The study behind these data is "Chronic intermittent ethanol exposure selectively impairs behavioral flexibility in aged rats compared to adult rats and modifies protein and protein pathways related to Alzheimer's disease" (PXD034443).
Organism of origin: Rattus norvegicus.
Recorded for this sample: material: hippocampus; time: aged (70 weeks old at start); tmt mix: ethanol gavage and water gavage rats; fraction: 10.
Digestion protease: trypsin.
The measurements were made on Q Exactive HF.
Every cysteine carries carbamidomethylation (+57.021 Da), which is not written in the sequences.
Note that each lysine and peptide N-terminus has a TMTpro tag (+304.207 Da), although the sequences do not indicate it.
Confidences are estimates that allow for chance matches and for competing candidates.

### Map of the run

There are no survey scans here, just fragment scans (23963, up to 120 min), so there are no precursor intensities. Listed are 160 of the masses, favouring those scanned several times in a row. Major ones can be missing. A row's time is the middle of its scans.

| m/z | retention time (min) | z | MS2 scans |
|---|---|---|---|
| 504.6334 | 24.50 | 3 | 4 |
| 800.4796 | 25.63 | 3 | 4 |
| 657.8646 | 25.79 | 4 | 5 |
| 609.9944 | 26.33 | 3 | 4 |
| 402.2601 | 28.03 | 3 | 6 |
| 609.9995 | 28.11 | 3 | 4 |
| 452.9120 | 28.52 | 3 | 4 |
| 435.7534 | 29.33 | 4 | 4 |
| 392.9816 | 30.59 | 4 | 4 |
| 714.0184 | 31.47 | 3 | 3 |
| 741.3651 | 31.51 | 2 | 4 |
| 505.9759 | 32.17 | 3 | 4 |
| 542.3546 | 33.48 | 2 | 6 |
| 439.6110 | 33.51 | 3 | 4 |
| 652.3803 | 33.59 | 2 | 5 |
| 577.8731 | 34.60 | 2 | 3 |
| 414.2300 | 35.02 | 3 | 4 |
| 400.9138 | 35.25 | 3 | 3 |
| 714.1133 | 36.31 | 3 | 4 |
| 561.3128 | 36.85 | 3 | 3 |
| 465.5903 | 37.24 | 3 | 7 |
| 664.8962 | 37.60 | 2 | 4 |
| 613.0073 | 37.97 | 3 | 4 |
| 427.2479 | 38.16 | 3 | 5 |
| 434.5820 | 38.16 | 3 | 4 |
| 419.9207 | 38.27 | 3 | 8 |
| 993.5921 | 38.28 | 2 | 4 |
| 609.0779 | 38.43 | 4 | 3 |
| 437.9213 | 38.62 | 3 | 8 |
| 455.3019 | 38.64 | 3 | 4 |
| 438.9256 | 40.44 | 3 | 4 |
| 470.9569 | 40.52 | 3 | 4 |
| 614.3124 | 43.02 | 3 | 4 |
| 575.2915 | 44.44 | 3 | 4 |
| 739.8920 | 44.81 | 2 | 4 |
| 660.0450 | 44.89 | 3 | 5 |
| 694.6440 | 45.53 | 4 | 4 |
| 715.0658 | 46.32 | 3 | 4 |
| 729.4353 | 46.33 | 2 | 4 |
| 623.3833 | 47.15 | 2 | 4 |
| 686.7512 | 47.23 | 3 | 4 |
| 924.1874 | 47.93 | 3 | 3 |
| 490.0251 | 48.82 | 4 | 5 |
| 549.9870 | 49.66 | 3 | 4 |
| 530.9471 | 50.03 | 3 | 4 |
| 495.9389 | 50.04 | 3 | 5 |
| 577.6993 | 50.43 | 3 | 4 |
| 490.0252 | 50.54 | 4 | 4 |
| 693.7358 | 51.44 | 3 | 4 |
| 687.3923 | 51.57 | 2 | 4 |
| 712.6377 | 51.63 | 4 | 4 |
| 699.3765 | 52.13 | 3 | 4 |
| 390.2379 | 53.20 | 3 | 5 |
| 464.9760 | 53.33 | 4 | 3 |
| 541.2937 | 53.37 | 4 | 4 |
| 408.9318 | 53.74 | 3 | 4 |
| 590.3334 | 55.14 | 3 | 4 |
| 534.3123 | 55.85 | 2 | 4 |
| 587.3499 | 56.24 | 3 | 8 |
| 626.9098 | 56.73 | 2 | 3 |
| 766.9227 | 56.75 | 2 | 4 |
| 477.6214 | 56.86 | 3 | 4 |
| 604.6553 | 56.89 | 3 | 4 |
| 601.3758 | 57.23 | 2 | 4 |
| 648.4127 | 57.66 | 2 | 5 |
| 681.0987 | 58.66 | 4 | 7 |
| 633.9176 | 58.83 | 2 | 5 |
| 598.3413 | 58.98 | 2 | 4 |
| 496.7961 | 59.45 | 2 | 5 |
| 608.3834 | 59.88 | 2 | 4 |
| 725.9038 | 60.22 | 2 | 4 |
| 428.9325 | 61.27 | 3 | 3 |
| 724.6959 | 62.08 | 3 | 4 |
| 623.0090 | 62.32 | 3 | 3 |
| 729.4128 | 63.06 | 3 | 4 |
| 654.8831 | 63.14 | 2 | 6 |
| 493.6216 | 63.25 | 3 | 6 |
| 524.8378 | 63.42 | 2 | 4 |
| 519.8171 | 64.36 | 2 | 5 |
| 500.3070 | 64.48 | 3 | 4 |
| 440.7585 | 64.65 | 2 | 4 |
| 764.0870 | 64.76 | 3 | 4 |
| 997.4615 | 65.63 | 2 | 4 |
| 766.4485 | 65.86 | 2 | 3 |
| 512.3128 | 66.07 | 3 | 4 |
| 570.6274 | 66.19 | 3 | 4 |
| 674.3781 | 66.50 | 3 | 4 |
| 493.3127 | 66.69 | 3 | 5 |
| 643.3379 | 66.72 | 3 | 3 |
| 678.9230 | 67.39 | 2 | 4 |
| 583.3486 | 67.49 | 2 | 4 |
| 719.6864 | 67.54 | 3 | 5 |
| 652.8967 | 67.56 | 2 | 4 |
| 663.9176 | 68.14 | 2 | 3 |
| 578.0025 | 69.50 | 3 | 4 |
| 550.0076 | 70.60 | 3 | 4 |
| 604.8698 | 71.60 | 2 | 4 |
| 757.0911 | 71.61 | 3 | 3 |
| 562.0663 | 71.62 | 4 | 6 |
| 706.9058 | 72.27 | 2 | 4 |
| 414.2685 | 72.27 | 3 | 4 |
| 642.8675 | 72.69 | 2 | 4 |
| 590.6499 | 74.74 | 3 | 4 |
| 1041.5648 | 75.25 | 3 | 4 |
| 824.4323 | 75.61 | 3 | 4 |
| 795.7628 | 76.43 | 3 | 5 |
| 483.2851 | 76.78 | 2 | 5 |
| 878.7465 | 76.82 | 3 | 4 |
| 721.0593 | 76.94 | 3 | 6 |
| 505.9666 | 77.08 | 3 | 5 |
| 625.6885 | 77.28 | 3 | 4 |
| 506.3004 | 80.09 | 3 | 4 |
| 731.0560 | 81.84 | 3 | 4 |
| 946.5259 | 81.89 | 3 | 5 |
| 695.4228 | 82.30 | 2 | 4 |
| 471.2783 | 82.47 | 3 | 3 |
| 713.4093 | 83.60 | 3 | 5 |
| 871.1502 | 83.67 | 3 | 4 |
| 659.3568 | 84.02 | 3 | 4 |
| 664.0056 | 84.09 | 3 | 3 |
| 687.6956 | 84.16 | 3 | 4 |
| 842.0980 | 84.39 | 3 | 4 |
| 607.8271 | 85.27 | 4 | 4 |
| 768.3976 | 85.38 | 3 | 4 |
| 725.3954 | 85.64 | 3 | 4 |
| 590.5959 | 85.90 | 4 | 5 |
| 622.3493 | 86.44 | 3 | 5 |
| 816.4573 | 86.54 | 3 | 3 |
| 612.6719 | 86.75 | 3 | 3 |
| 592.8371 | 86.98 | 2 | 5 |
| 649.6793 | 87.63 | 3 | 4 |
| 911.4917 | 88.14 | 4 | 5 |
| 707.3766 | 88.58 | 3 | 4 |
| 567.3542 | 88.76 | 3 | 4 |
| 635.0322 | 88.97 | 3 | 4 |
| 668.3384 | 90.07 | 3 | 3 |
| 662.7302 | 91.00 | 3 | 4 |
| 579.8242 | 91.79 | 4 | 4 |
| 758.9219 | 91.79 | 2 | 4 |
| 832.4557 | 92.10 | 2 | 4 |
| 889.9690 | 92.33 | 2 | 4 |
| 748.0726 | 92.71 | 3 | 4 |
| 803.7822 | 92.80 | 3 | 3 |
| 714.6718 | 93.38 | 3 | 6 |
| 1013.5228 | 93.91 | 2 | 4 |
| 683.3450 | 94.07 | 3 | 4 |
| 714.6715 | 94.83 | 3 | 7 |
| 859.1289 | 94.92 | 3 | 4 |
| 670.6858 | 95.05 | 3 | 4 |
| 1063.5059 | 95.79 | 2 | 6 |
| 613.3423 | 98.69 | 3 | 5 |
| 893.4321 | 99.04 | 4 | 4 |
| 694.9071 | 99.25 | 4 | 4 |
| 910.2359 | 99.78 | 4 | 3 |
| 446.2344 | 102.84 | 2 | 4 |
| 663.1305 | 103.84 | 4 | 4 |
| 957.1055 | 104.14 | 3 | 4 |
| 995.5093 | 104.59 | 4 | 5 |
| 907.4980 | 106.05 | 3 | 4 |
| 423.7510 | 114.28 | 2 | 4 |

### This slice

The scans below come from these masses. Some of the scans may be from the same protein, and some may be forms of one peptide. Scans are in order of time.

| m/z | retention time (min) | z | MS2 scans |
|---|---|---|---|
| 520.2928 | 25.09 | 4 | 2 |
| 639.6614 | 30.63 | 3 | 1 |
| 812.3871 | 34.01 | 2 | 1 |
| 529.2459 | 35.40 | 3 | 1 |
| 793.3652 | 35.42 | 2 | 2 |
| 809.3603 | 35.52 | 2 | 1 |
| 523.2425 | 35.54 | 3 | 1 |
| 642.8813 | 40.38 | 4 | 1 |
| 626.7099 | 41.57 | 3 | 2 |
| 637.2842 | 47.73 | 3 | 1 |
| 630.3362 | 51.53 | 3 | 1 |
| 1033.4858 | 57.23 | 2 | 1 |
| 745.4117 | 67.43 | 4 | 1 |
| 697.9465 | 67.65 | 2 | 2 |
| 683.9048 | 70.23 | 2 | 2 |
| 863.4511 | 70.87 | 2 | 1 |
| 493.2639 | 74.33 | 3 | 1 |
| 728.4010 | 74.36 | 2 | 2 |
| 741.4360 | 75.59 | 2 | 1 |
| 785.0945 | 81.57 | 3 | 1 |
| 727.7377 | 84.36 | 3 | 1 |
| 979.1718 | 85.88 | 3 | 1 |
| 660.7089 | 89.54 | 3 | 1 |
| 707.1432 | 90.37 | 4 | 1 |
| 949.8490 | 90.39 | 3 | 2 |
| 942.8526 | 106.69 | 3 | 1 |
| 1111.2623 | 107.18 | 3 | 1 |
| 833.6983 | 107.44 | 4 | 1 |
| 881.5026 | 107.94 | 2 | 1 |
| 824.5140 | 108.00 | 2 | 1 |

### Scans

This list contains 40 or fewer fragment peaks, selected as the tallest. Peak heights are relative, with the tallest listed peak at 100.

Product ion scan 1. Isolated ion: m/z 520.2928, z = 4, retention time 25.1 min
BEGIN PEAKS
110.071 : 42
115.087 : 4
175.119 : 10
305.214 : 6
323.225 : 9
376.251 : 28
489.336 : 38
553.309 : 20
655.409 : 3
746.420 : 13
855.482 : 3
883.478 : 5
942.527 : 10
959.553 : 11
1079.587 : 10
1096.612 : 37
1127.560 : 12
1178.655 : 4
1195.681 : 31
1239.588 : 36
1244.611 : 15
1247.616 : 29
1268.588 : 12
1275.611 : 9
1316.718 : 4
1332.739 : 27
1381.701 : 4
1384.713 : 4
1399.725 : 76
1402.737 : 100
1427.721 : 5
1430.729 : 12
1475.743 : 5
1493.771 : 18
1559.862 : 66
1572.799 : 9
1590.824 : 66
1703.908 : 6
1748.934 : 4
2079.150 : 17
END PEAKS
Likeliest peptide: AIPCHVHHLRPPPSR
P(correct): 0.99
Protein: Brevican core protein (Bcan, P55068)
Ion assignments:
ion	m/z
immonium H	110.071
y(1)	175.119
tag ion	305.214
b(1)	376.251
b(2)	489.336
y(5)	553.309
b(4)	746.420
a(5)	855.482
b(5)	883.478
y(8)-NH3	942.527
y(8)	959.553
y(9)-NH3	1079.587
y(9)	1096.612
y(10)-NH3	1178.655
y(10)	1195.681
y(11)	1332.739
y(12)-NH3	1475.743
y(13)-NH3	1572.799

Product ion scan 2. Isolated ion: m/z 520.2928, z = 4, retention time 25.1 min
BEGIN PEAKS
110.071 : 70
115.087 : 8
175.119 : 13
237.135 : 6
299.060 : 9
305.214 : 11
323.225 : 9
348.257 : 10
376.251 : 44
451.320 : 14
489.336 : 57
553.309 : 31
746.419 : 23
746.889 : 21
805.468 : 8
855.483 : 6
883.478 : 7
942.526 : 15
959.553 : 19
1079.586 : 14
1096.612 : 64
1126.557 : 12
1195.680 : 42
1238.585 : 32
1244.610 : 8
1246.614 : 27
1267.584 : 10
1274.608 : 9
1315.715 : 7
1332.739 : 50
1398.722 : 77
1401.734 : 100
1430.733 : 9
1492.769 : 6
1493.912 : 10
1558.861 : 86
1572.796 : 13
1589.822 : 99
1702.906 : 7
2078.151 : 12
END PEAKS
The same precursor as scan 1 and at about the same time. Shared peaks include that scan's b(4), b(5), y(1), y(5), y(8), y(9), y(10) and y(11).
Likeliest peptide: AIPCHVHHLRPPPSR
P(correct): 0.99
Protein: Brevican core protein (Bcan, P55068)
Ion assignments:
ion	m/z
immonium H	110.071
y(1)	175.119
HV internal	237.135
tag ion	305.214
a(1)	348.257
b(1)	376.251
b(2)	489.336
y(5)	553.309
b(4)	746.419
y(12)(2+)	746.889
y(7)-NH3	805.468
a(5)	855.483
b(5)	883.478
y(8)-NH3	942.526
y(8)	959.553
y(9)-NH3	1079.586
y(9)	1096.612
y(10)	1195.680
y(11)-NH3	1315.715
y(11)	1332.739
y(12)	1492.769
y(13)-NH3	1572.796
y(13)	1589.822
y(14)	1702.906
p	2078.151

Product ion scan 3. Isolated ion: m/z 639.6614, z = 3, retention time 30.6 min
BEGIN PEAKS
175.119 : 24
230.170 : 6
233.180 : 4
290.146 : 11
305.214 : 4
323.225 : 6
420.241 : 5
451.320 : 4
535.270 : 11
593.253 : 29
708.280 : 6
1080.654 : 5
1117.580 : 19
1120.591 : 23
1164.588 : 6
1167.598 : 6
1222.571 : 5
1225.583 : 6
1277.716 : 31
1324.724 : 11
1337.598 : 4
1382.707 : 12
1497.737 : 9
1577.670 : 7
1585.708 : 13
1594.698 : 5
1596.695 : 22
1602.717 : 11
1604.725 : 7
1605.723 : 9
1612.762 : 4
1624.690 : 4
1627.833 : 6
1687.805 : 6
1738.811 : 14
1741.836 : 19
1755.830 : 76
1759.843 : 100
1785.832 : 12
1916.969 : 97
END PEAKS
Likeliest peptide: DDLKEDSSEDR
P(correct): 0.99
Protein: Brevican core protein (Bcan, P55068)
Ion assignments:
ion	m/z
y(1)	175.119
y(2)	290.146
tag ion	305.214
b(1)	420.241
b(2)	535.270
y(5)	593.253
y(6)	708.280
b(4)	1080.654
b(6)	1324.724
y(9)	1382.707
y(10)	1497.737
b(9)	1627.833
p	1916.969

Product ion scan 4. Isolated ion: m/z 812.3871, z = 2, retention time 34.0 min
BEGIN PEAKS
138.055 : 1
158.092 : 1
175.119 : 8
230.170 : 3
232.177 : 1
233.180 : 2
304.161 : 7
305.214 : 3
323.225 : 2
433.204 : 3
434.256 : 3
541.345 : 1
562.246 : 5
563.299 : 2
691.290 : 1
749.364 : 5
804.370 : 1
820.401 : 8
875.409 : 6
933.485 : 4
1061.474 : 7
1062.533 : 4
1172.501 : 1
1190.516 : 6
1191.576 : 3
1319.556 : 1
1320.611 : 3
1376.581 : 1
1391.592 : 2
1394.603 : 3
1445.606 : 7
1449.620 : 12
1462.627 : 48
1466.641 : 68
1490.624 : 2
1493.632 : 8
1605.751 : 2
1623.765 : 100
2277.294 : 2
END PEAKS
Likeliest peptide: EEGEALEEEER
P(correct): 0.99
Protein: Brevican core protein (Bcan, P55068)
Ion assignments:
ion	m/z
y(1)-NH3	158.092
y(1)	175.119
y(2)	304.161
tag ion	305.214
y(3)	433.204
b(1)	434.256
y(4)	562.246
b(2)	563.299
y(5)	691.290
b(4)	749.364
y(6)	804.370
b(5)	820.401
y(7)	875.409
b(6)	933.485
y(9)	1061.474
b(7)	1062.533
y(10)-H2O	1172.501
y(10)	1190.516
b(8)	1191.576
b(9)	1320.611
p	1623.765

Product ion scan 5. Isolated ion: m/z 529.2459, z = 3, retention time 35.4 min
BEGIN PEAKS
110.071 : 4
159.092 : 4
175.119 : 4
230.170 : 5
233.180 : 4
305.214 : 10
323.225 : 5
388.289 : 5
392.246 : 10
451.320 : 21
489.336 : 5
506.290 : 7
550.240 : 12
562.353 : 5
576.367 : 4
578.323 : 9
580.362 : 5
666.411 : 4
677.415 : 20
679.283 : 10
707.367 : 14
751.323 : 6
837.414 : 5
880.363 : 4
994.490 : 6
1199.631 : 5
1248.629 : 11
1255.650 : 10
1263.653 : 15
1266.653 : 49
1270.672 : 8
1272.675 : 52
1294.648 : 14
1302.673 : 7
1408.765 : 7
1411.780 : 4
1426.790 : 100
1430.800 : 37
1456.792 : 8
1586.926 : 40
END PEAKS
Likeliest peptide: SWEEAESQCR
P(correct): 0.90
Protein: Brevican core protein (Bcan, P55068)
Ion assignments:
ion	m/z
immonium W	159.092
y(1)	175.119
tag ion	305.214
b(1)	392.246
y(4)	550.240
b(2)	578.323
y(5)	679.283
b(3)	707.367

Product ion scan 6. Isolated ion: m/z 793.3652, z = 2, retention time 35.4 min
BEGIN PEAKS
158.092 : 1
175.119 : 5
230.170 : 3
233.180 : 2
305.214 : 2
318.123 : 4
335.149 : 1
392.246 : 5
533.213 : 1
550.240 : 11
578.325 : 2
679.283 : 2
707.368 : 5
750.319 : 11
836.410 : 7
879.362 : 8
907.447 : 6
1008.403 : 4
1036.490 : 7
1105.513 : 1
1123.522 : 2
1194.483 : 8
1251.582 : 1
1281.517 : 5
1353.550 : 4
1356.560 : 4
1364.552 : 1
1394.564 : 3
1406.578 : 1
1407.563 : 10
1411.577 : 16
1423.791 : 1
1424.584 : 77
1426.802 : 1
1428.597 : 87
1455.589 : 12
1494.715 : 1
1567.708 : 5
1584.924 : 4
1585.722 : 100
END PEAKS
Same neutral mass as scan 5, in a different charge state and at about the same time. Shared peaks include that scan's b(1), b(2), b(3), y(1), y(4) and y(5).
Likeliest peptide: SWEEAESQCR
P(correct): 0.99
Protein: Brevican core protein (Bcan, P55068)
Ion assignments:
ion	m/z
y(1)-NH3	158.092
y(1)	175.119
tag ion	305.214
y(2)-NH3	318.123
y(2)	335.149
b(1)	392.246
y(4)-NH3	533.213
y(4)	550.240
b(2)	578.325
y(5)	679.283
b(3)	707.368
y(6)	750.319
b(4)	836.410
y(7)	879.362
b(5)	907.447
y(8)	1008.403
b(6)	1036.490
b(7)-H2O	1105.513
b(7)	1123.522
y(9)	1194.483
b(8)	1251.582
p	1585.722

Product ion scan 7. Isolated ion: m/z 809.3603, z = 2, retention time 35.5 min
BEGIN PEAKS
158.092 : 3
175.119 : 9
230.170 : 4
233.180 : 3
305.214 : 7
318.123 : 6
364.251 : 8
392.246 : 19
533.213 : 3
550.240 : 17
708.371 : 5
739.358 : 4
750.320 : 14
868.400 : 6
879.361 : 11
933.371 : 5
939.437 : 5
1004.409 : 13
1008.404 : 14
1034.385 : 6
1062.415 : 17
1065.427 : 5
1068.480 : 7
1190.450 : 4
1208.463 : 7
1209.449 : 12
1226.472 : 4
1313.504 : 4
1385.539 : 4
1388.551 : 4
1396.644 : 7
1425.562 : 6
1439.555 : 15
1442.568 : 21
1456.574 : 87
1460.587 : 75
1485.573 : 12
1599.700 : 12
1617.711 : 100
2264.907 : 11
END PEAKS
Against scan 5, this peptide measures about 31.99 Da heavier. The peaks in common include that scan's b(1), y(1) and y(4). Shifted by that mass: scan 5's b(3) to 739.358.
Likeliest peptide: SW(diox)EEAESQCR
P(correct): 0.90
Protein: Brevican core protein (Bcan, P55068)
Ion assignments:
ion	m/z
y(1)-NH3	158.092
y(1)	175.119
tag ion	305.214
y(2)-NH3	318.123
a(1)	364.251
b(1)	392.246
y(4)-NH3	533.213
y(4)	550.240
b(3)	739.358
y(6)	750.320
b(4)	868.400
y(7)	879.361
b(5)	939.437
y(8)	1008.404
b(6)	1068.480
y(9)-H2O	1208.463
y(9)-NH3	1209.449
y(9)	1226.472
p	1617.711

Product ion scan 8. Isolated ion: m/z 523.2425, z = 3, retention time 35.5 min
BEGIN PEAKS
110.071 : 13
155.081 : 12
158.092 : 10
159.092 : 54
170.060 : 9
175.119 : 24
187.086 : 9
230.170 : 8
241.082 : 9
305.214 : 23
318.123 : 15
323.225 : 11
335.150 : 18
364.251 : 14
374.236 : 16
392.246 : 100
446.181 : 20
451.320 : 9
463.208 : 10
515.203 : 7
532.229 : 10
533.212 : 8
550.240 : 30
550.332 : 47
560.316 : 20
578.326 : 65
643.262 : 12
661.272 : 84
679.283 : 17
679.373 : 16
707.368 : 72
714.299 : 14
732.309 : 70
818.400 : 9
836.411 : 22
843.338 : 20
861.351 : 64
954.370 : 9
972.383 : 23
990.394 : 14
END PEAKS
Compared with scan 6, the neutral mass is about 18.01 Da lighter. Recurring here: that scan's b(1), b(2), b(3), b(4), y(1), y(2) and y(4). Shifted by that mass: scan 6's y(5) to 661.272, y(6) to 732.309, y(7) to 861.351, y(8) to 990.394.
Likeliest peptide: SWEEAE(-h2o)SQCR
P(correct): 0.75
Next best: SWEEAES(-h2o)QCR 0.15
Protein: Brevican core protein (Bcan, P55068)
Ion assignments under the best match:
ion	m/z
y(1)-NH3	158.092
immonium W	159.092
y(1)	175.119
tag ion	305.214
y(2)-NH3	318.123
y(2)	335.150
a(1)	364.251
b(1)	392.246
y(3)-NH3	446.181
y(3)	463.208
y(4)-H2O	532.229
y(4)-NH3	533.212
y(4)	550.240
a(2)	550.332
b(2)-H2O	560.316
b(2)	578.326
y(5)-H2O	643.262
y(5)	661.272
a(3)	679.373
b(3)	707.368
y(6)-H2O	714.299
y(6)	732.309
b(4)-H2O	818.400
b(4)	836.411
y(7)-H2O	843.338
y(7)	861.351
y(8)-H2O	972.383
y(8)	990.394

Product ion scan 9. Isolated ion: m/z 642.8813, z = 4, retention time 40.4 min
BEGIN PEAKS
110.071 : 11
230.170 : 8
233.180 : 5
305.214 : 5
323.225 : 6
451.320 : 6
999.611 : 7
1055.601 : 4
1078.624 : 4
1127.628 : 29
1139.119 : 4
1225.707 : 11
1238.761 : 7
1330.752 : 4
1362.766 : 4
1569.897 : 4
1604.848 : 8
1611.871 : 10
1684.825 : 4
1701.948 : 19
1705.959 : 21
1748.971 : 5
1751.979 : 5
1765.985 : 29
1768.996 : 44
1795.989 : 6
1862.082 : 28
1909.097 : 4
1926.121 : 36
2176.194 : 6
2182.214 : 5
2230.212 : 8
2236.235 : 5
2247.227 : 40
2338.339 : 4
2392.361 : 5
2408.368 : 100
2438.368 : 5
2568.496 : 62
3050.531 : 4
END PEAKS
Likeliest peptide: FKDTETPKEEK
P(correct): 0.90
Protein: Brevican core protein (Bcan, P55068)
Ion assignments:
ion	m/z
tag ion	305.214
y(1)	451.320
b(3)	999.611
y(5)	1238.761
b(6)	1330.752
y(8)	1569.897
p	2568.496

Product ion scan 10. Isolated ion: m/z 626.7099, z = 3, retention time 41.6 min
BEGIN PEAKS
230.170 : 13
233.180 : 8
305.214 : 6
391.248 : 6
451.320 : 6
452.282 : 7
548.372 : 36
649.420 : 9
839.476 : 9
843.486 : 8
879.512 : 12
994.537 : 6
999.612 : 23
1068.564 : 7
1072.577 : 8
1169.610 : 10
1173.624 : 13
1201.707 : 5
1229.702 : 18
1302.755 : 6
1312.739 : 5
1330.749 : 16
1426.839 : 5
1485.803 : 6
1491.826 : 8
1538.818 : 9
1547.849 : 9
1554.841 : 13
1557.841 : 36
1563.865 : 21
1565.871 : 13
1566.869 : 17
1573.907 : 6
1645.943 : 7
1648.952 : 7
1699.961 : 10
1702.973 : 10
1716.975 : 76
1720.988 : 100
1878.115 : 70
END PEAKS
Compared with scan 9, the neutral mass is about 690.39 Da lighter. The peaks in common include scan 9's b(3), b(6) and y(1). Shifted by that mass: scan 9's y(5) to 548.372 (y(2) here), y(8) to 879.512 (y(5) here).
Likeliest peptide: FKDTETPK
P(correct): 0.99
Protein: Brevican core protein (Bcan, P55068)
Ion assignments:
ion	m/z
tag ion	305.214
y(1)	451.320
b(1)	452.282
y(2)	548.372
y(3)	649.420
y(5)	879.512
y(6)	994.537
b(3)	999.612
a(5)	1201.707
b(5)	1229.702
a(6)	1302.755
b(6)-H2O	1312.739
b(6)	1330.749
y(7)	1426.839
p	1878.115

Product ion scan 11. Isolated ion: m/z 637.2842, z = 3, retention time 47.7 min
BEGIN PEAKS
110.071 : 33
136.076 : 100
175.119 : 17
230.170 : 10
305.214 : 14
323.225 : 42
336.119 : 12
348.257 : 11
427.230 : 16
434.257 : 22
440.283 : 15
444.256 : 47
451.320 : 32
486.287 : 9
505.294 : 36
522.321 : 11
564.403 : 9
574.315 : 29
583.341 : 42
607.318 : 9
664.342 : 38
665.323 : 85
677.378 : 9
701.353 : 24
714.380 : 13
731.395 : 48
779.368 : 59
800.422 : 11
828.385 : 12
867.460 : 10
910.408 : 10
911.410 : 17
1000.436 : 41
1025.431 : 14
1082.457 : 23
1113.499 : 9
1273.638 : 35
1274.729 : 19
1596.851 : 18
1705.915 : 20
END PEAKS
Likeliest peptide: EACYGDMDGYP(ox)GVR
P(correct): 0.99
Protein: Brevican core protein (Bcan, P55068)
Ion assignments:
ion	m/z
immonium Y	136.076
y(1)	175.119
tag ion	305.214
YGD internal	336.119
y(4)-NH3	427.230
b(1)	434.257
y(4)	444.256
b(2)	505.294
y(5)	607.318
y(6)	664.342
b(3)	665.323
y(7)	779.368
b(4)	828.385
y(8)	910.408
b(6)	1000.436
y(9)	1025.431
y(10)	1082.457

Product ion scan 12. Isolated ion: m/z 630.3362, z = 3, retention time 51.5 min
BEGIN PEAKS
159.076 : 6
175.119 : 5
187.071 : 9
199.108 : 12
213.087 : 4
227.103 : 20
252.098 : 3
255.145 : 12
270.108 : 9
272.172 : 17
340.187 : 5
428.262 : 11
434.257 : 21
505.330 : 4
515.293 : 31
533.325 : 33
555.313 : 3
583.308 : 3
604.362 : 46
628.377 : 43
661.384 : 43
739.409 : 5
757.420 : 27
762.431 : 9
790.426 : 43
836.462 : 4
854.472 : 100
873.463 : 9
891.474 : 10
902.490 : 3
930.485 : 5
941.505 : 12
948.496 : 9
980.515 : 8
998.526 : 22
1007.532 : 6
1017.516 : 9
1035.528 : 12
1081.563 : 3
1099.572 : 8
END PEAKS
Likeliest peptide: EVAGETGSPELSGVPR
P(correct): 0.99
Protein: a variant or close relative of Brevican core protein (Bcan, P55068)
Ion assignments:
ion	m/z
TG internal	159.076
y(1)	175.119
GE internal	187.071
PE-CO internal	199.108
PE internal	227.103
y(2)-NH3	255.145
y(2)	272.172
PEL internal	340.187
y(4)	428.262
b(1)	434.257
a(2)	505.330
y(5)	515.293
b(2)	533.325
PELSGV internal	583.308
b(3)	604.362
y(6)	628.377
b(4)	661.384
y(7)-H2O	739.409
y(7)	757.420
a(5)	762.431
b(5)	790.426
y(8)-H2O	836.462
y(8)	854.472
b(6)-H2O	873.463
b(6)	891.474
b(7)-H2O	930.485
y(9)	941.505
b(7)	948.496
y(10)-H2O	980.515
y(10)	998.526
a(8)	1007.532
b(8)-H2O	1017.516
b(8)	1035.528
y(11)-H2O	1081.563
y(11)	1099.572

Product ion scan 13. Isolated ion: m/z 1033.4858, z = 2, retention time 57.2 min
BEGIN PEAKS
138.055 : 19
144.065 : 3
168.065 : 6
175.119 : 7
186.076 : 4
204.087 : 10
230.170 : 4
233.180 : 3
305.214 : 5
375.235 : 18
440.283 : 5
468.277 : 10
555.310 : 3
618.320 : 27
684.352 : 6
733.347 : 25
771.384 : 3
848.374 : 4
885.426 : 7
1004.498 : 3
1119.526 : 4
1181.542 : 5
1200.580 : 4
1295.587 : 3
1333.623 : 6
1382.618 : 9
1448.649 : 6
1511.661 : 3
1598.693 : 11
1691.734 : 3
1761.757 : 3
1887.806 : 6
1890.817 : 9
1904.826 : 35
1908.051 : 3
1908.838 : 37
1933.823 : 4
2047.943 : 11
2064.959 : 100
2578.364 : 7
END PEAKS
Likeliest peptide: YSESNFSVDDQDLSR
P(correct): 0.99
Protein: ARFGEF family member 3 (Arfgef3, A0A8I5ZMK5)
Ion assignments:
ion	m/z
y(1)	175.119
tag ion	305.214
y(3)	375.235
a(1)	440.283
b(1)	468.277
b(2)	555.310
y(5)	618.320
b(3)	684.352
y(6)	733.347
b(4)	771.384
y(7)	848.374
b(5)	885.426
b(7)	1119.526
y(10)	1181.542
b(8)-H2O	1200.580
y(11)	1295.587
b(9)	1333.623
y(12)	1382.618
b(10)	1448.649
y(13)	1511.661
y(14)	1598.693
b(12)	1691.734

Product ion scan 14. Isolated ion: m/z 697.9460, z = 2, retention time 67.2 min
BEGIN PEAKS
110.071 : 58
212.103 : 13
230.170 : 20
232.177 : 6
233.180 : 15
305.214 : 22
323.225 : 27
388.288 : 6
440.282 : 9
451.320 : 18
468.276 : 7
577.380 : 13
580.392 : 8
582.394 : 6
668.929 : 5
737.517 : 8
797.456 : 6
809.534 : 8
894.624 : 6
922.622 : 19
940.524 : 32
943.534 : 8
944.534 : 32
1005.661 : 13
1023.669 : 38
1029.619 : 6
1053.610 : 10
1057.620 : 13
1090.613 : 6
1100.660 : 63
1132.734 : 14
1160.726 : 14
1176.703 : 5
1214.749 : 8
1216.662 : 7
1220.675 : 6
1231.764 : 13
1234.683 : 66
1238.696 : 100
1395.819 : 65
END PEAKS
Likeliest peptide: unassigned

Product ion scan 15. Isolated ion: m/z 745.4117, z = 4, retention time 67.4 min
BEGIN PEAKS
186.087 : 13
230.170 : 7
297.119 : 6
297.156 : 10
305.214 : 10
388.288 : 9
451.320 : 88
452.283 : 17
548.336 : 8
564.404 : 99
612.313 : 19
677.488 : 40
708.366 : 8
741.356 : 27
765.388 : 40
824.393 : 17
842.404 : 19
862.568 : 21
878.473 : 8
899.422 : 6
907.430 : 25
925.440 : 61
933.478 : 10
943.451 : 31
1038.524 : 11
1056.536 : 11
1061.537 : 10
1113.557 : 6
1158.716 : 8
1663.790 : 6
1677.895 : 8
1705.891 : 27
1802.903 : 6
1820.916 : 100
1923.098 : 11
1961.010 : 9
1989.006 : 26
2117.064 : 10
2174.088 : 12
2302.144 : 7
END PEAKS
Likeliest peptide: FCETTIGCKDPAQGQLLK
P(correct): 0.99
Protein: Glycerol-3-phosphate dehydrogenase [NAD(+)], cytoplasmic (Gpd1, O35077)
Ion assignments:
ion	m/z
QG internal	186.087
PAQ internal	297.156
tag ion	305.214
y(1)	451.320
b(1)	452.283
KD internal	548.336
y(2)	564.404
b(2)	612.313
y(3)	677.488
CKD internal	708.366
b(3)	741.356
GCKD internal	765.388
b(4)-H2O	824.393
b(4)	842.404
y(5)	862.568
b(5)-H2O	925.440
b(5)	943.451
b(6)-H2O	1038.524
b(6)	1056.536
b(7)	1113.557
y(8)	1158.716
a(9)	1677.895
b(9)	1705.891
b(10)-H2O	1802.903
b(10)	1820.916
y(12)	1923.098
a(12)	1961.010
b(12)	1989.006
b(13)	2117.064
b(14)	2174.088
b(15)	2302.144

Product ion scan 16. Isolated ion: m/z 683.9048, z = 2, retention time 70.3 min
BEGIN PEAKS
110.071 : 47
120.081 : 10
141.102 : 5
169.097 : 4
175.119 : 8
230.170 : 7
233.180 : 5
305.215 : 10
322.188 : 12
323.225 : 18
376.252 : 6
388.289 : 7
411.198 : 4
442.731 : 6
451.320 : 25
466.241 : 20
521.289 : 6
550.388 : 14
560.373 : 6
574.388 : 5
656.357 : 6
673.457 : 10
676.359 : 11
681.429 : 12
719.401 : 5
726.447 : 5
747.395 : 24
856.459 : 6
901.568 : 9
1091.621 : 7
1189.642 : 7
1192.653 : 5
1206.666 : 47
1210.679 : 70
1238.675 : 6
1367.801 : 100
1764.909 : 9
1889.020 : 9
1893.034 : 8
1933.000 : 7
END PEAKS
Likeliest peptide: AALLLDQYR
P(correct): 0.90
Protein: Alpha-mannosidase (Man2a2, A0A0G2JWG1)
Ion assignments:
ion	m/z
y(1)	175.119
tag ion	305.215
b(1)	376.252
y(3)	466.241
b(3)	560.373
b(4)	673.457
b(6)	901.568

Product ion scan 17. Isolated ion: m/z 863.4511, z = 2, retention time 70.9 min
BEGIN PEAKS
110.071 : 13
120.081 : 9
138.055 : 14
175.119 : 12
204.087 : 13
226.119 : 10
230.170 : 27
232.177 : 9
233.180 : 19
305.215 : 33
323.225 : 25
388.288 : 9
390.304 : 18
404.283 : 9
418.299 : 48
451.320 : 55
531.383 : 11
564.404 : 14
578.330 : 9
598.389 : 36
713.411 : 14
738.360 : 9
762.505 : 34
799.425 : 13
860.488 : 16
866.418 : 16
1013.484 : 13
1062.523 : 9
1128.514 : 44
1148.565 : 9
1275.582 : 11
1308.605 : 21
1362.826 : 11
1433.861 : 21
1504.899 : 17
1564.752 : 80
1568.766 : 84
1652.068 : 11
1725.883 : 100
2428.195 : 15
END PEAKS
Likeliest peptide: ICCQFDFK
P(correct): 0.99
Protein: Alpha-mannosidase (Man2a2, A0A0G2JWG1)
Ion assignments:
ion	m/z
immonium F	120.081
tag ion	305.215
a(1)	390.304
b(1)	418.299
y(1)	451.320
b(2)	578.330
y(2)	598.389
y(3)	713.411
b(3)	738.360
y(4)	860.488
b(4)	866.418
b(5)	1013.484
b(6)	1128.514
y(6)	1148.565
b(7)	1275.582
y(7)	1308.605

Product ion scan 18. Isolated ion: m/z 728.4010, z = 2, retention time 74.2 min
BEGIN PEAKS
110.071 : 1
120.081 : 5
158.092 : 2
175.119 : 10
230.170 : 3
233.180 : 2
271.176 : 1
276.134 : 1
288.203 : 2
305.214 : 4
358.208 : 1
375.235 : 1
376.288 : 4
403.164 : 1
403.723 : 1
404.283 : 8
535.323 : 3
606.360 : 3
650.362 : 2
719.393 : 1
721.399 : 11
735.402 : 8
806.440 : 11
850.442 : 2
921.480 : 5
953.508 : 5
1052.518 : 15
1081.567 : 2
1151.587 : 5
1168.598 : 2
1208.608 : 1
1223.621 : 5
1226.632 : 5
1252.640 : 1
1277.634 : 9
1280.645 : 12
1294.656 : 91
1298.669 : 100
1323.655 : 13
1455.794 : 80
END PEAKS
Likeliest peptide: VMAEAFQSLR
P(correct): 0.99
Protein: Glutamate receptor 1 (Gria1, P19490)
Ion assignments:
ion	m/z
immonium F	120.081
y(1)-NH3	158.092
y(1)	175.119
y(2)-NH3	271.176
y(2)	288.203
tag ion	305.214
y(3)-NH3	358.208
y(3)	375.235
a(1)	376.288
MAEA internal	403.164
b(1)	404.283
b(2)	535.323
b(3)	606.360
y(5)	650.362
p-H2O(2+)	719.393
y(6)	721.399
b(4)	735.402
b(5)	806.440
y(7)	850.442
y(8)	921.480
b(6)	953.508
y(9)	1052.518
b(7)	1081.567
b(8)	1168.598
p	1455.794

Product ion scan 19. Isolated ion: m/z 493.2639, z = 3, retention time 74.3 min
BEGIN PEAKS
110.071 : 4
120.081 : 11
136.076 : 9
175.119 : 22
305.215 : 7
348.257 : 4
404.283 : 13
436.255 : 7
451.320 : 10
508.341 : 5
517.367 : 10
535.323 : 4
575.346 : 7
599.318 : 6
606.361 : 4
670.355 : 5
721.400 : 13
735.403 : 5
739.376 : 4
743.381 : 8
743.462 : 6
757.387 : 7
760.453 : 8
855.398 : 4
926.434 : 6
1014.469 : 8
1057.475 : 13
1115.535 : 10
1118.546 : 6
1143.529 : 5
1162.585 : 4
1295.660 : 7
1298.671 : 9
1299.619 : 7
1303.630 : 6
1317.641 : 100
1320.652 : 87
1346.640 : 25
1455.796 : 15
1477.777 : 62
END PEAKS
Relative to scan 18, the neutral mass is about 21.98 Da heavier. Recurring here: scan 18's b(1), b(2), b(3), y(1) and y(6). Shifted by that mass: that scan's b(4) to 757.387.
Likeliest peptide: VMAEAFQSLR + a sodium ion in place of a proton (+21.982 Da) (site open)
P(correct): 0.90
Protein: Glutamate receptor 1 (Gria1, P19490)
Ion assignments:
ion	m/z
immonium F	120.081
y(1)	175.119
tag ion	305.215
b(1)	404.283
b(2)	535.323
b(3)	606.361
y(6)	721.400
b(4)-H2O	739.376
b(4)	757.387
y(7)-NH3	855.398
y(8)-NH3	926.434
y(9)-NH3	1057.475
p	1477.777

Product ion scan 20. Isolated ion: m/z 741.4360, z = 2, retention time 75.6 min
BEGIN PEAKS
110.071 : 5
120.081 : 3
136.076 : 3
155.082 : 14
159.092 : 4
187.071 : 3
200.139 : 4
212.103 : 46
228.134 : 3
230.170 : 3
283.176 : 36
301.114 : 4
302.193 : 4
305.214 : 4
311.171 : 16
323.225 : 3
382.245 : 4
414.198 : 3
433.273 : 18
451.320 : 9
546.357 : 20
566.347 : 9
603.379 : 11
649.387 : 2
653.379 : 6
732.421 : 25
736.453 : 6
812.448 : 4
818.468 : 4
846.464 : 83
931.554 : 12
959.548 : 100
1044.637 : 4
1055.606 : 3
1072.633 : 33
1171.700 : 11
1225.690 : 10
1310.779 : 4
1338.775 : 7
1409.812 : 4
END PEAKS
Likeliest peptide: unknown

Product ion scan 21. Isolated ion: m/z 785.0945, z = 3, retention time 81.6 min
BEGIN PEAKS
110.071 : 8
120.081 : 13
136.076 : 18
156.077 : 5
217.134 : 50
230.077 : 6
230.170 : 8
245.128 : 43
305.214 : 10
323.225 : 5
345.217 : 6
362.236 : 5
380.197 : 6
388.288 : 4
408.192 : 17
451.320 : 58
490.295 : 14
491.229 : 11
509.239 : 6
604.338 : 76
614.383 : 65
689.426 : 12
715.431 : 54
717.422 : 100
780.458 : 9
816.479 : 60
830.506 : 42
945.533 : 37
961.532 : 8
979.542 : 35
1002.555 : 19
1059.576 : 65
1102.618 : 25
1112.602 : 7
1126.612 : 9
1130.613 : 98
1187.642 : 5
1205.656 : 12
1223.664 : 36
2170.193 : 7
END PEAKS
Likeliest peptide: GQNLLDGGAPFYTTYK
P(correct): 0.99
Protein: Alpha-methylacyl-CoA racemase (Amacr, P70473)
Ion assignments:
ion	m/z
immonium F	120.081
immonium Y	136.076
PF-CO internal	217.134
DGG internal	230.077
PF internal	245.128
tag ion	305.214
b(1)	362.236
PFY internal	408.192
y(1)	451.320
b(2)	490.295
PFYT internal	509.239
b(3)	604.338
y(2)	614.383
a(4)	689.426
y(3)	715.431
b(4)	717.422
y(4)	816.479
b(5)	830.506
b(6)	945.533
y(5)-H2O	961.532
y(5)	979.542
b(7)	1002.555
b(8)	1059.576
a(9)	1102.618
b(9)-H2O	1112.602
y(6)	1126.612
b(9)	1130.613
y(7)-H2O	1205.656
y(7)	1223.664

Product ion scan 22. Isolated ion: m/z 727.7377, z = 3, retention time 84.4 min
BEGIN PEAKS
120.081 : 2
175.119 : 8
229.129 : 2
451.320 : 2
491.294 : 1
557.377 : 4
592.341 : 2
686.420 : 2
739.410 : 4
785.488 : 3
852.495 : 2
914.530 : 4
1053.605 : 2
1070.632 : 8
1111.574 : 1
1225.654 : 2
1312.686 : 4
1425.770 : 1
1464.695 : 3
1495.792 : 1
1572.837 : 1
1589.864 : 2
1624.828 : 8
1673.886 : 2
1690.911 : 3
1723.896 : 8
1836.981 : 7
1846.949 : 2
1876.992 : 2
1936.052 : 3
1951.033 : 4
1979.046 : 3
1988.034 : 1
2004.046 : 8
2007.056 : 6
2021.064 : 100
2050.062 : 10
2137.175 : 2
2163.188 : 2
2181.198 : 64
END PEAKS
Likeliest peptide: WTFLSGDREVEVLVAR
P(correct): 0.99
Protein: Brevican core protein (Bcan, P55068)
Ion assignments:
ion	m/z
immonium F	120.081
y(1)	175.119
y(2)-NH3	229.129
b(1)	491.294
y(5)	557.377
b(2)	592.341
y(6)	686.420
b(3)	739.410
y(7)	785.488
b(4)	852.495
y(8)	914.530
y(9)-NH3	1053.605
y(9)	1070.632
b(7)	1111.574
y(11)-NH3	1225.654
y(12)-NH3	1312.686
y(13)-NH3	1425.770
b(10)	1495.792
y(14)-NH3	1572.837
y(14)	1589.864
b(11)	1624.828
y(15)-NH3	1673.886
y(15)	1690.911
b(12)	1723.896
b(13)	1836.981
b(14)	1936.052
p	2181.198

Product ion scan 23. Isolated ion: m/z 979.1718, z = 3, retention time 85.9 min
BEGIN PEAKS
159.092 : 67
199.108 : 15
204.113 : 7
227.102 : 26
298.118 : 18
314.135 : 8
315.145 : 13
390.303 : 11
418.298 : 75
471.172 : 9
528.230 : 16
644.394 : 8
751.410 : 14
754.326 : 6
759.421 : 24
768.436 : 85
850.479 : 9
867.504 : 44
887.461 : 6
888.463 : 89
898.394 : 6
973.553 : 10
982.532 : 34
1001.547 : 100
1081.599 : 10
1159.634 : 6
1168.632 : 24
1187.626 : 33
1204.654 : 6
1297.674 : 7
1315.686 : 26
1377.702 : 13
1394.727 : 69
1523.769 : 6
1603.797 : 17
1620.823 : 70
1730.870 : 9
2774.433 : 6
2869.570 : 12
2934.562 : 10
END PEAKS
Likeliest peptide: IPEDEIWQPEPESVDVPARPITN
P(correct): 0.98
Protein: Amine oxidase [flavin-containing] B (Maob, P19643)
Ion assignments:
ion	m/z
immonium W	159.092
PE-CO internal	199.108
PE internal	227.102
PES internal	314.135
WQ internal	315.145
a(1)	390.303
b(1)	418.298
PEDE internal	471.172
PESVD internal	528.230
b(3)	644.394
y(7)-NH3	751.410
b(4)	759.421
y(7)	768.436
y(8)-NH3	850.479
y(8)	867.504
b(5)	888.463
a(6)	973.553
y(9)	982.532
b(6)	1001.547
y(10)	1081.599
a(7)	1159.634
y(11)	1168.632
b(7)	1187.626
y(12)	1297.674
b(8)	1315.686
y(13)-NH3	1377.702
y(13)	1394.727
y(14)	1523.769
y(15)-NH3	1603.797
y(15)	1620.823
y(16)-H2O	1730.870

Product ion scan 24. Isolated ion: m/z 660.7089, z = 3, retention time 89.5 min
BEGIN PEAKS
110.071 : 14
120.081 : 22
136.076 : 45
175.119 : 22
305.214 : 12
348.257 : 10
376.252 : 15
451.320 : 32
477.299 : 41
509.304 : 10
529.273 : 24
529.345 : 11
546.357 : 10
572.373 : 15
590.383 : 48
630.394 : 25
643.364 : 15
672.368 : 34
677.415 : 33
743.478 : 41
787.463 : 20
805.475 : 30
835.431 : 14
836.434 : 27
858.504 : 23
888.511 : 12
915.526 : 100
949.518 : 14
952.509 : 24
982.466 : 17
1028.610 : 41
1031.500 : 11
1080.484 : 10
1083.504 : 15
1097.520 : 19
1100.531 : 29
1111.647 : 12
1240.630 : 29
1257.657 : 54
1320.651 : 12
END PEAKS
Likeliest peptide: ATLSQM(ox)LGDLTLQLR
P(correct): 0.99
Protein: ARFGEF family member 3 (Arfgef3, A0A8I5ZMK5)
Ion assignments:
ion	m/z
y(1)	175.119
tag ion	305.214
a(1)	348.257
b(1)	376.252
b(2)	477.299
y(4)	529.345
b(3)-H2O	572.373
b(3)	590.383
y(5)	630.394
b(4)	677.415
y(6)	743.478
b(5)-H2O	787.463
b(5)	805.475
y(7)	858.504
b(6)-CH4SO	888.511
y(8)	915.526
b(6)	952.509
y(9)	1028.610
y(10)-CH4SO	1111.647

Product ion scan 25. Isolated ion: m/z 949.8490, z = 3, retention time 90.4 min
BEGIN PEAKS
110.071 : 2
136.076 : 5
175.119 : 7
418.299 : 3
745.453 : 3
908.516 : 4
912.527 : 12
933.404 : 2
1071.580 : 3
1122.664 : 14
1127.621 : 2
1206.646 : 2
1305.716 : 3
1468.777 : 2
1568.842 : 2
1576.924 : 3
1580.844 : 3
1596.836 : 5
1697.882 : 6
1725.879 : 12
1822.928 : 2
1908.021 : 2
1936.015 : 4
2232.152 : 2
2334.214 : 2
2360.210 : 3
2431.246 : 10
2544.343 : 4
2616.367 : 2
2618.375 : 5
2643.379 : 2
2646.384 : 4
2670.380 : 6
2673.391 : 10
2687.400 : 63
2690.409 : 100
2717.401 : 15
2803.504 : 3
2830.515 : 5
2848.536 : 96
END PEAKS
Likeliest peptide: unknown

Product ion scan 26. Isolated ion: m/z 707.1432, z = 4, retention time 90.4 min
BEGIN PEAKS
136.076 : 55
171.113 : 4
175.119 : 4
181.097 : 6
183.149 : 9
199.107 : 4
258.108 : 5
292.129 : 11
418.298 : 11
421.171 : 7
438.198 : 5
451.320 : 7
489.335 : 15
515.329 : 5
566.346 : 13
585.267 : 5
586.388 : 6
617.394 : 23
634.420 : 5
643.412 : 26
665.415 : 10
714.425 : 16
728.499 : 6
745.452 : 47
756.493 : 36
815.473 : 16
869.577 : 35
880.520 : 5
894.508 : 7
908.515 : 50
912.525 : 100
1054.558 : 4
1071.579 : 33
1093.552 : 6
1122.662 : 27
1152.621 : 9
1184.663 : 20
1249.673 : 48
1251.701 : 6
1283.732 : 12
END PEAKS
Likeliest peptide: LAQQYYLVYQEPIPTAQLVQR
P(correct): 0.99
Protein: Proteasome subunit alpha type-2 (Psma2, P17220)
Ion assignments:
ion	m/z
immonium Y	136.076
PT-CO internal	171.113
y(1)	175.119
PT-H2O internal	181.097
PT internal	199.107
QE internal	258.108
QY internal	292.129
b(1)	418.298
YQE internal	421.171
b(2)	489.335
y(4)	515.329
b(3)	617.394
y(6)	714.425
b(4)	745.452
y(7)	815.473
a(5)	880.520
y(8)-H2O	894.508
b(5)	908.515
y(8)	912.525
b(6)-NH3	1054.558
b(6)	1071.579
y(10)	1122.662
b(7)	1184.663
y(11)	1251.701
b(8)	1283.732

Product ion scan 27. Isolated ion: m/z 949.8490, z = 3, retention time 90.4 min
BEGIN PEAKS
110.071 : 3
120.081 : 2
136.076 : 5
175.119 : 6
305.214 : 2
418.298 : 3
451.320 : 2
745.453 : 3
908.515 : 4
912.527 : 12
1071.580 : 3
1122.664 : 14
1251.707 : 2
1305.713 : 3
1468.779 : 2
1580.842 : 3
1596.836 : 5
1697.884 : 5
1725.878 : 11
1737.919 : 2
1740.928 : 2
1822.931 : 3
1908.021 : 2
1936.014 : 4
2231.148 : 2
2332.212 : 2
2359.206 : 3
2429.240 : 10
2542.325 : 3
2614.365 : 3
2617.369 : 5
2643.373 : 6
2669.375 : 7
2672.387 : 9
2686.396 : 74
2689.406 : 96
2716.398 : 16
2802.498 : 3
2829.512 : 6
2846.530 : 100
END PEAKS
Likeliest peptide: no confident match

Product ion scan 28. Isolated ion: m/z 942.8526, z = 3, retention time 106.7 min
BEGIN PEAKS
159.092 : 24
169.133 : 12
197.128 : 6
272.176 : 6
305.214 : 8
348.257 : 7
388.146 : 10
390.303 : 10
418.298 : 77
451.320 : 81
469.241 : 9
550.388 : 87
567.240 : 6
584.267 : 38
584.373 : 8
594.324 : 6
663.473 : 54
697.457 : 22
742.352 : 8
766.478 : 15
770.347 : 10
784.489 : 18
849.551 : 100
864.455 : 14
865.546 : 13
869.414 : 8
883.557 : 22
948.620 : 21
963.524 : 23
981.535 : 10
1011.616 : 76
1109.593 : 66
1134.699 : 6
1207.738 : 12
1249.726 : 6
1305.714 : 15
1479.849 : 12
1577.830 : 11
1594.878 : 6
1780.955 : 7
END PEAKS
Likeliest peptide: LPS(ph)LSVQPVSNADWVWLVK
P(correct): 0.98
Protein: ARFGEF family member 3 (Arfgef3, A0A8I5ZMK5)
Ion assignments:
ion	m/z
immonium W	159.092
PV-CO internal	169.133
PV internal	197.128
tag ion	305.214
SNAD internal	388.146
a(1)	390.303
b(1)	418.298
y(1)	451.320
PVSNA internal	469.241
y(2)	550.388
PVSNAD internal	584.267
b(3)-H3PO4	584.373
y(3)	663.473
b(4)-H3PO4	697.457
b(5)-H3PO4	784.489
y(4)	849.551
b(5)-H2O	864.455
b(6)-H3PO4	883.557
y(5)	948.620
b(6)-H2O	963.524
b(6)	981.535
b(7)-H3PO4	1011.616
b(7)	1109.593
y(6)	1134.699
b(9)-H3PO4	1207.738
y(7)	1249.726
b(9)	1305.714
b(12)-H3PO4	1479.849
b(12)	1577.830
b(13)-H3PO4	1594.878
b(14)-H3PO4	1780.955

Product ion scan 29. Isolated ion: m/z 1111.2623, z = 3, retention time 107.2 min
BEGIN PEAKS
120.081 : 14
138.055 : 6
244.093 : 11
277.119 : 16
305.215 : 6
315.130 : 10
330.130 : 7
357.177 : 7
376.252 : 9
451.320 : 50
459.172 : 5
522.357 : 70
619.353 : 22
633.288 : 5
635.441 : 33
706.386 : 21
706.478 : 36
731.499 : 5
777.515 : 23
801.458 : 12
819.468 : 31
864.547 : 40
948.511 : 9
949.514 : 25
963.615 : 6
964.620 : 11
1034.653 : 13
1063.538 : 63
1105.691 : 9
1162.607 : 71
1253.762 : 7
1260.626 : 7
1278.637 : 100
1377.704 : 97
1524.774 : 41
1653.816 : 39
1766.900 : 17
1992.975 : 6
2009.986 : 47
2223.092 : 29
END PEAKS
Likeliest peptide: AGWSLEDVDVFEINEAFAAVSAAIAK
P(correct): 0.99
Protein: Acetyl-CoA acetyltransferase, cytosolic (Acat2, Q5XI22)
Ion assignments:
ion	m/z
immonium F	120.081
NE internal	244.093
FE internal	277.119
tag ion	305.215
NEA internal	315.130
DVD internal	330.130
EIN internal	357.177
b(1)	376.252
y(1)	451.320
EDVD internal	459.172
y(2)	522.357
b(3)	619.353
y(3)	635.441
b(4)	706.386
y(4)	706.478
y(5)	777.515
b(5)-H2O	801.458
b(5)	819.468
y(6)	864.547
b(6)	948.511
y(7)	963.615
y(8)	1034.653
b(7)	1063.538
y(9)	1105.691
b(8)	1162.607

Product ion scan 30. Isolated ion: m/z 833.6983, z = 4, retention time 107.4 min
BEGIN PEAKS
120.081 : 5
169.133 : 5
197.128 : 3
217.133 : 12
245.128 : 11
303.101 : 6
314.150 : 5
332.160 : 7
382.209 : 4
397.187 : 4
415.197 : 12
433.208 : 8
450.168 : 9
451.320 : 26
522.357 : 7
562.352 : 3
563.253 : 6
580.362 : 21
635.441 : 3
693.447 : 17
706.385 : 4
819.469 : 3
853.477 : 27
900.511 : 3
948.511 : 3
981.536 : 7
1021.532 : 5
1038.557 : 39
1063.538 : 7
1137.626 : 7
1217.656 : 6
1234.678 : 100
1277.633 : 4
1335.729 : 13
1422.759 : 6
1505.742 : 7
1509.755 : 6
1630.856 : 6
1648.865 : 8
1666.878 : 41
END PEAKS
Same neutral mass as scan 29, in a different charge state and at about the same time. The peaks in common include that scan's b(4), b(5), b(6), b(7), y(1), y(2) and y(3).
Likeliest peptide: AGWSLEDVDVFEINEAFAAVSAAIAK
P(correct): 0.90
Protein: Acetyl-CoA acetyltransferase, cytosolic (Acat2, Q5XI22)
Ion assignments:
ion	m/z
immonium F	120.081
y(1)	451.320
y(2)	522.357
y(3)	635.441
b(4)	706.385
b(5)	819.469
b(6)	948.511
b(7)	1063.538
b(9)	1277.633

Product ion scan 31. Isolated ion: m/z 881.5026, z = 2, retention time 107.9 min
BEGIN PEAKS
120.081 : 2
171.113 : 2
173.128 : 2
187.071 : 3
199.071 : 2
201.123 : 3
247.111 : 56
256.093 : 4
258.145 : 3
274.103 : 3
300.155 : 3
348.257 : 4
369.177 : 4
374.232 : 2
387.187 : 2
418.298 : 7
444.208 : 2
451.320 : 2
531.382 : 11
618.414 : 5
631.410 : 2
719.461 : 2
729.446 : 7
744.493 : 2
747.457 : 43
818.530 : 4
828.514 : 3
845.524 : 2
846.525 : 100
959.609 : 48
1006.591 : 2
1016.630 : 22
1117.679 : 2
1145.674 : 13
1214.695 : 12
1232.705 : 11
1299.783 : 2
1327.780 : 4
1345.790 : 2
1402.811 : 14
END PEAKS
Likeliest peptide: LISEVIGESLGIPM
P(correct): 0.99
Protein: Glycerol-3-phosphate dehydrogenase [NAD(+)], cytoplasmic (Gpd1, O35077)
Ion assignments:
ion	m/z
IG internal	171.113
IS-CO internal	173.128
GE internal	187.071
IS internal	201.123
y(2)	247.111
GES-H2O internal	256.093
SLG internal	258.145
GES internal	274.103
IGE internal	300.155
IGES internal	387.187
b(1)	418.298
b(2)	531.382
b(3)	618.414
a(4)	719.461
b(4)-H2O	729.446
b(4)	747.457
a(5)	818.530
b(5)-H2O	828.514
b(5)	846.525
b(6)	959.609
b(7)	1016.630
a(8)	1117.679
b(8)	1145.674
b(9)-H2O	1214.695
b(9)	1232.705
b(10)-H2O	1327.780
b(10)	1345.790
b(11)	1402.811

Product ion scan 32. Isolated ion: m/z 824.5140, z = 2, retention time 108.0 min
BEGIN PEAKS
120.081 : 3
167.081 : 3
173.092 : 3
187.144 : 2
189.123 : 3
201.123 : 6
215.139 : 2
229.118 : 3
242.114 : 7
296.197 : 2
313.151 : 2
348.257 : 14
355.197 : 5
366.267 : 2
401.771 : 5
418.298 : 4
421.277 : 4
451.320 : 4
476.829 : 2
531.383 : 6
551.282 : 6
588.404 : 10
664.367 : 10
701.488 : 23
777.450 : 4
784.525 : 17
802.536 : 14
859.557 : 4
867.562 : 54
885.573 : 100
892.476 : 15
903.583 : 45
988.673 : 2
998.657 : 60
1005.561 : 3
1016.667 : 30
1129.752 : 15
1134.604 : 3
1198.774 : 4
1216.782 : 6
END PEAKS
Likeliest peptide: LLGLTTILSATALG
P(correct): 0.99
Protein: Amine oxidase [flavin-containing] B (Maob, P19643)
Ion assignments:
ion	m/z
AT internal	173.092
LT-CO internal	187.144
y(2)	189.123
LS internal	201.123
LT internal	215.139
b(1)	418.298
b(2)	531.383
b(3)	588.404
b(4)	701.488
b(5)-H2O	784.525
b(5)	802.536
b(6)-H2O	885.573
b(6)	903.583
a(7)	988.673
b(7)-H2O	998.657
b(7)	1016.667
b(8)	1129.752
b(9)-H2O	1198.774
b(9)	1216.782

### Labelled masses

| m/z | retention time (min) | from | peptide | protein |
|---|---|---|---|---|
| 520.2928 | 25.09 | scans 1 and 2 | AIPCHVHHLRPPPSR | Bcan |
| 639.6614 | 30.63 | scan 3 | DDLKEDSSEDR | Bcan |
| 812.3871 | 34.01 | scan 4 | EEGEALEEEER | Bcan |
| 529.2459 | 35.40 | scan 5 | SWEEAESQCR | Bcan |
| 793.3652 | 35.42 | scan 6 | SWEEAESQCR | Bcan |
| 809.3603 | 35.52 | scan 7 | SW(diox)EEAESQCR | Bcan |
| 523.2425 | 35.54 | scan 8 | SWEEAE(-h2o)SQCR (site uncertain) | Bcan |
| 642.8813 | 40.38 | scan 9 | FKDTETPKEEK | Bcan |
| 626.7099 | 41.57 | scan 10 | FKDTETPK | Bcan |
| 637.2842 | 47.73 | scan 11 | EACYGDMDGYP(ox)GVR | Bcan |
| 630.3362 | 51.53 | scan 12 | EVAGETGSPELSGVPR | a variant or close relative of Bcan |
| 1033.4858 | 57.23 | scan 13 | YSESNFSVDDQDLSR | Arfgef3 |
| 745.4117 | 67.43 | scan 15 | FCETTIGCKDPAQGQLLK | Gpd1 |
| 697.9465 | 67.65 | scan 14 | unlabelled | - |
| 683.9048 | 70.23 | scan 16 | AALLLDQYR | Man2a2 |
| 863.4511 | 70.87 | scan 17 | ICCQFDFK | Man2a2 |
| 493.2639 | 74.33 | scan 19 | VMAEAFQSLR + a sodium ion in place of a proton (+21.982 Da) (site open) | Gria1 |
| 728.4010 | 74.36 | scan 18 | VMAEAFQSLR | Gria1 |
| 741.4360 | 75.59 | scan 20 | unlabelled | - |
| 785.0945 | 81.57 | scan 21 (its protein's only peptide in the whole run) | GQNLLDGGAPFYTTYK | Amacr (rests on one peptide) |
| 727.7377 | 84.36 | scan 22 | WTFLSGDREVEVLVAR | Bcan |
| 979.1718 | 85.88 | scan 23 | IPEDEIWQPEPESVDVPARPITN | Maob |
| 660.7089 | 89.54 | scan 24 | ATLSQM(ox)LGDLTLQLR | Arfgef3 |
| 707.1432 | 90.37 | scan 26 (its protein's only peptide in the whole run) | LAQQYYLVYQEPIPTAQLVQR | Psma2 (rests on one peptide) |
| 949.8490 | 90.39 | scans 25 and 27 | unlabelled | - |
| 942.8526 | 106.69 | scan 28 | LPS(ph)LSVQPVSNADWVWLVK | Arfgef3 |
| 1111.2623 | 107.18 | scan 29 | AGWSLEDVDVFEINEAFAAVSAAIAK | Acat2 |
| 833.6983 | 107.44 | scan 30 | AGWSLEDVDVFEINEAFAAVSAAIAK | Acat2 |
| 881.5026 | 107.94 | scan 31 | LISEVIGESLGIPM | Gpd1 |
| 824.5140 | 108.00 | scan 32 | LLGLTTILSATALG | Maob |

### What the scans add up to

- Scans 1, 2, 3, 4, 5, 6, 7, 8, 9, 10, 11, 12 and 22: 9 peptides of Brevican core protein (Bcan, P55068) or of its close relatives.
- Scans 13, 24 and 28: 3 peptides of ARFGEF family member 3 (Arfgef3, A0A8I5ZMK5). These scans cover residues 161-175, 587-601 and 1880-1898 of its 2171 residues.
- Scans 15 and 31: 2 peptides of Glycerol-3-phosphate dehydrogenase [NAD(+)], cytoplasmic (Gpd1, O35077). These scans cover residues 131-144 and 161-178 of its 349 residues.
- Scans 16 and 17: 2 peptides of Alpha-mannosidase (Man2a2, A0A0G2JWG1). These scans cover residues 366-373 and 400-408 of its 1175 residues.
- Scans 23 and 32: 2 peptides of Amine oxidase [flavin-containing] B (Maob, P19643). These scans cover residues 457-479 and 495-508 of its 520 residues.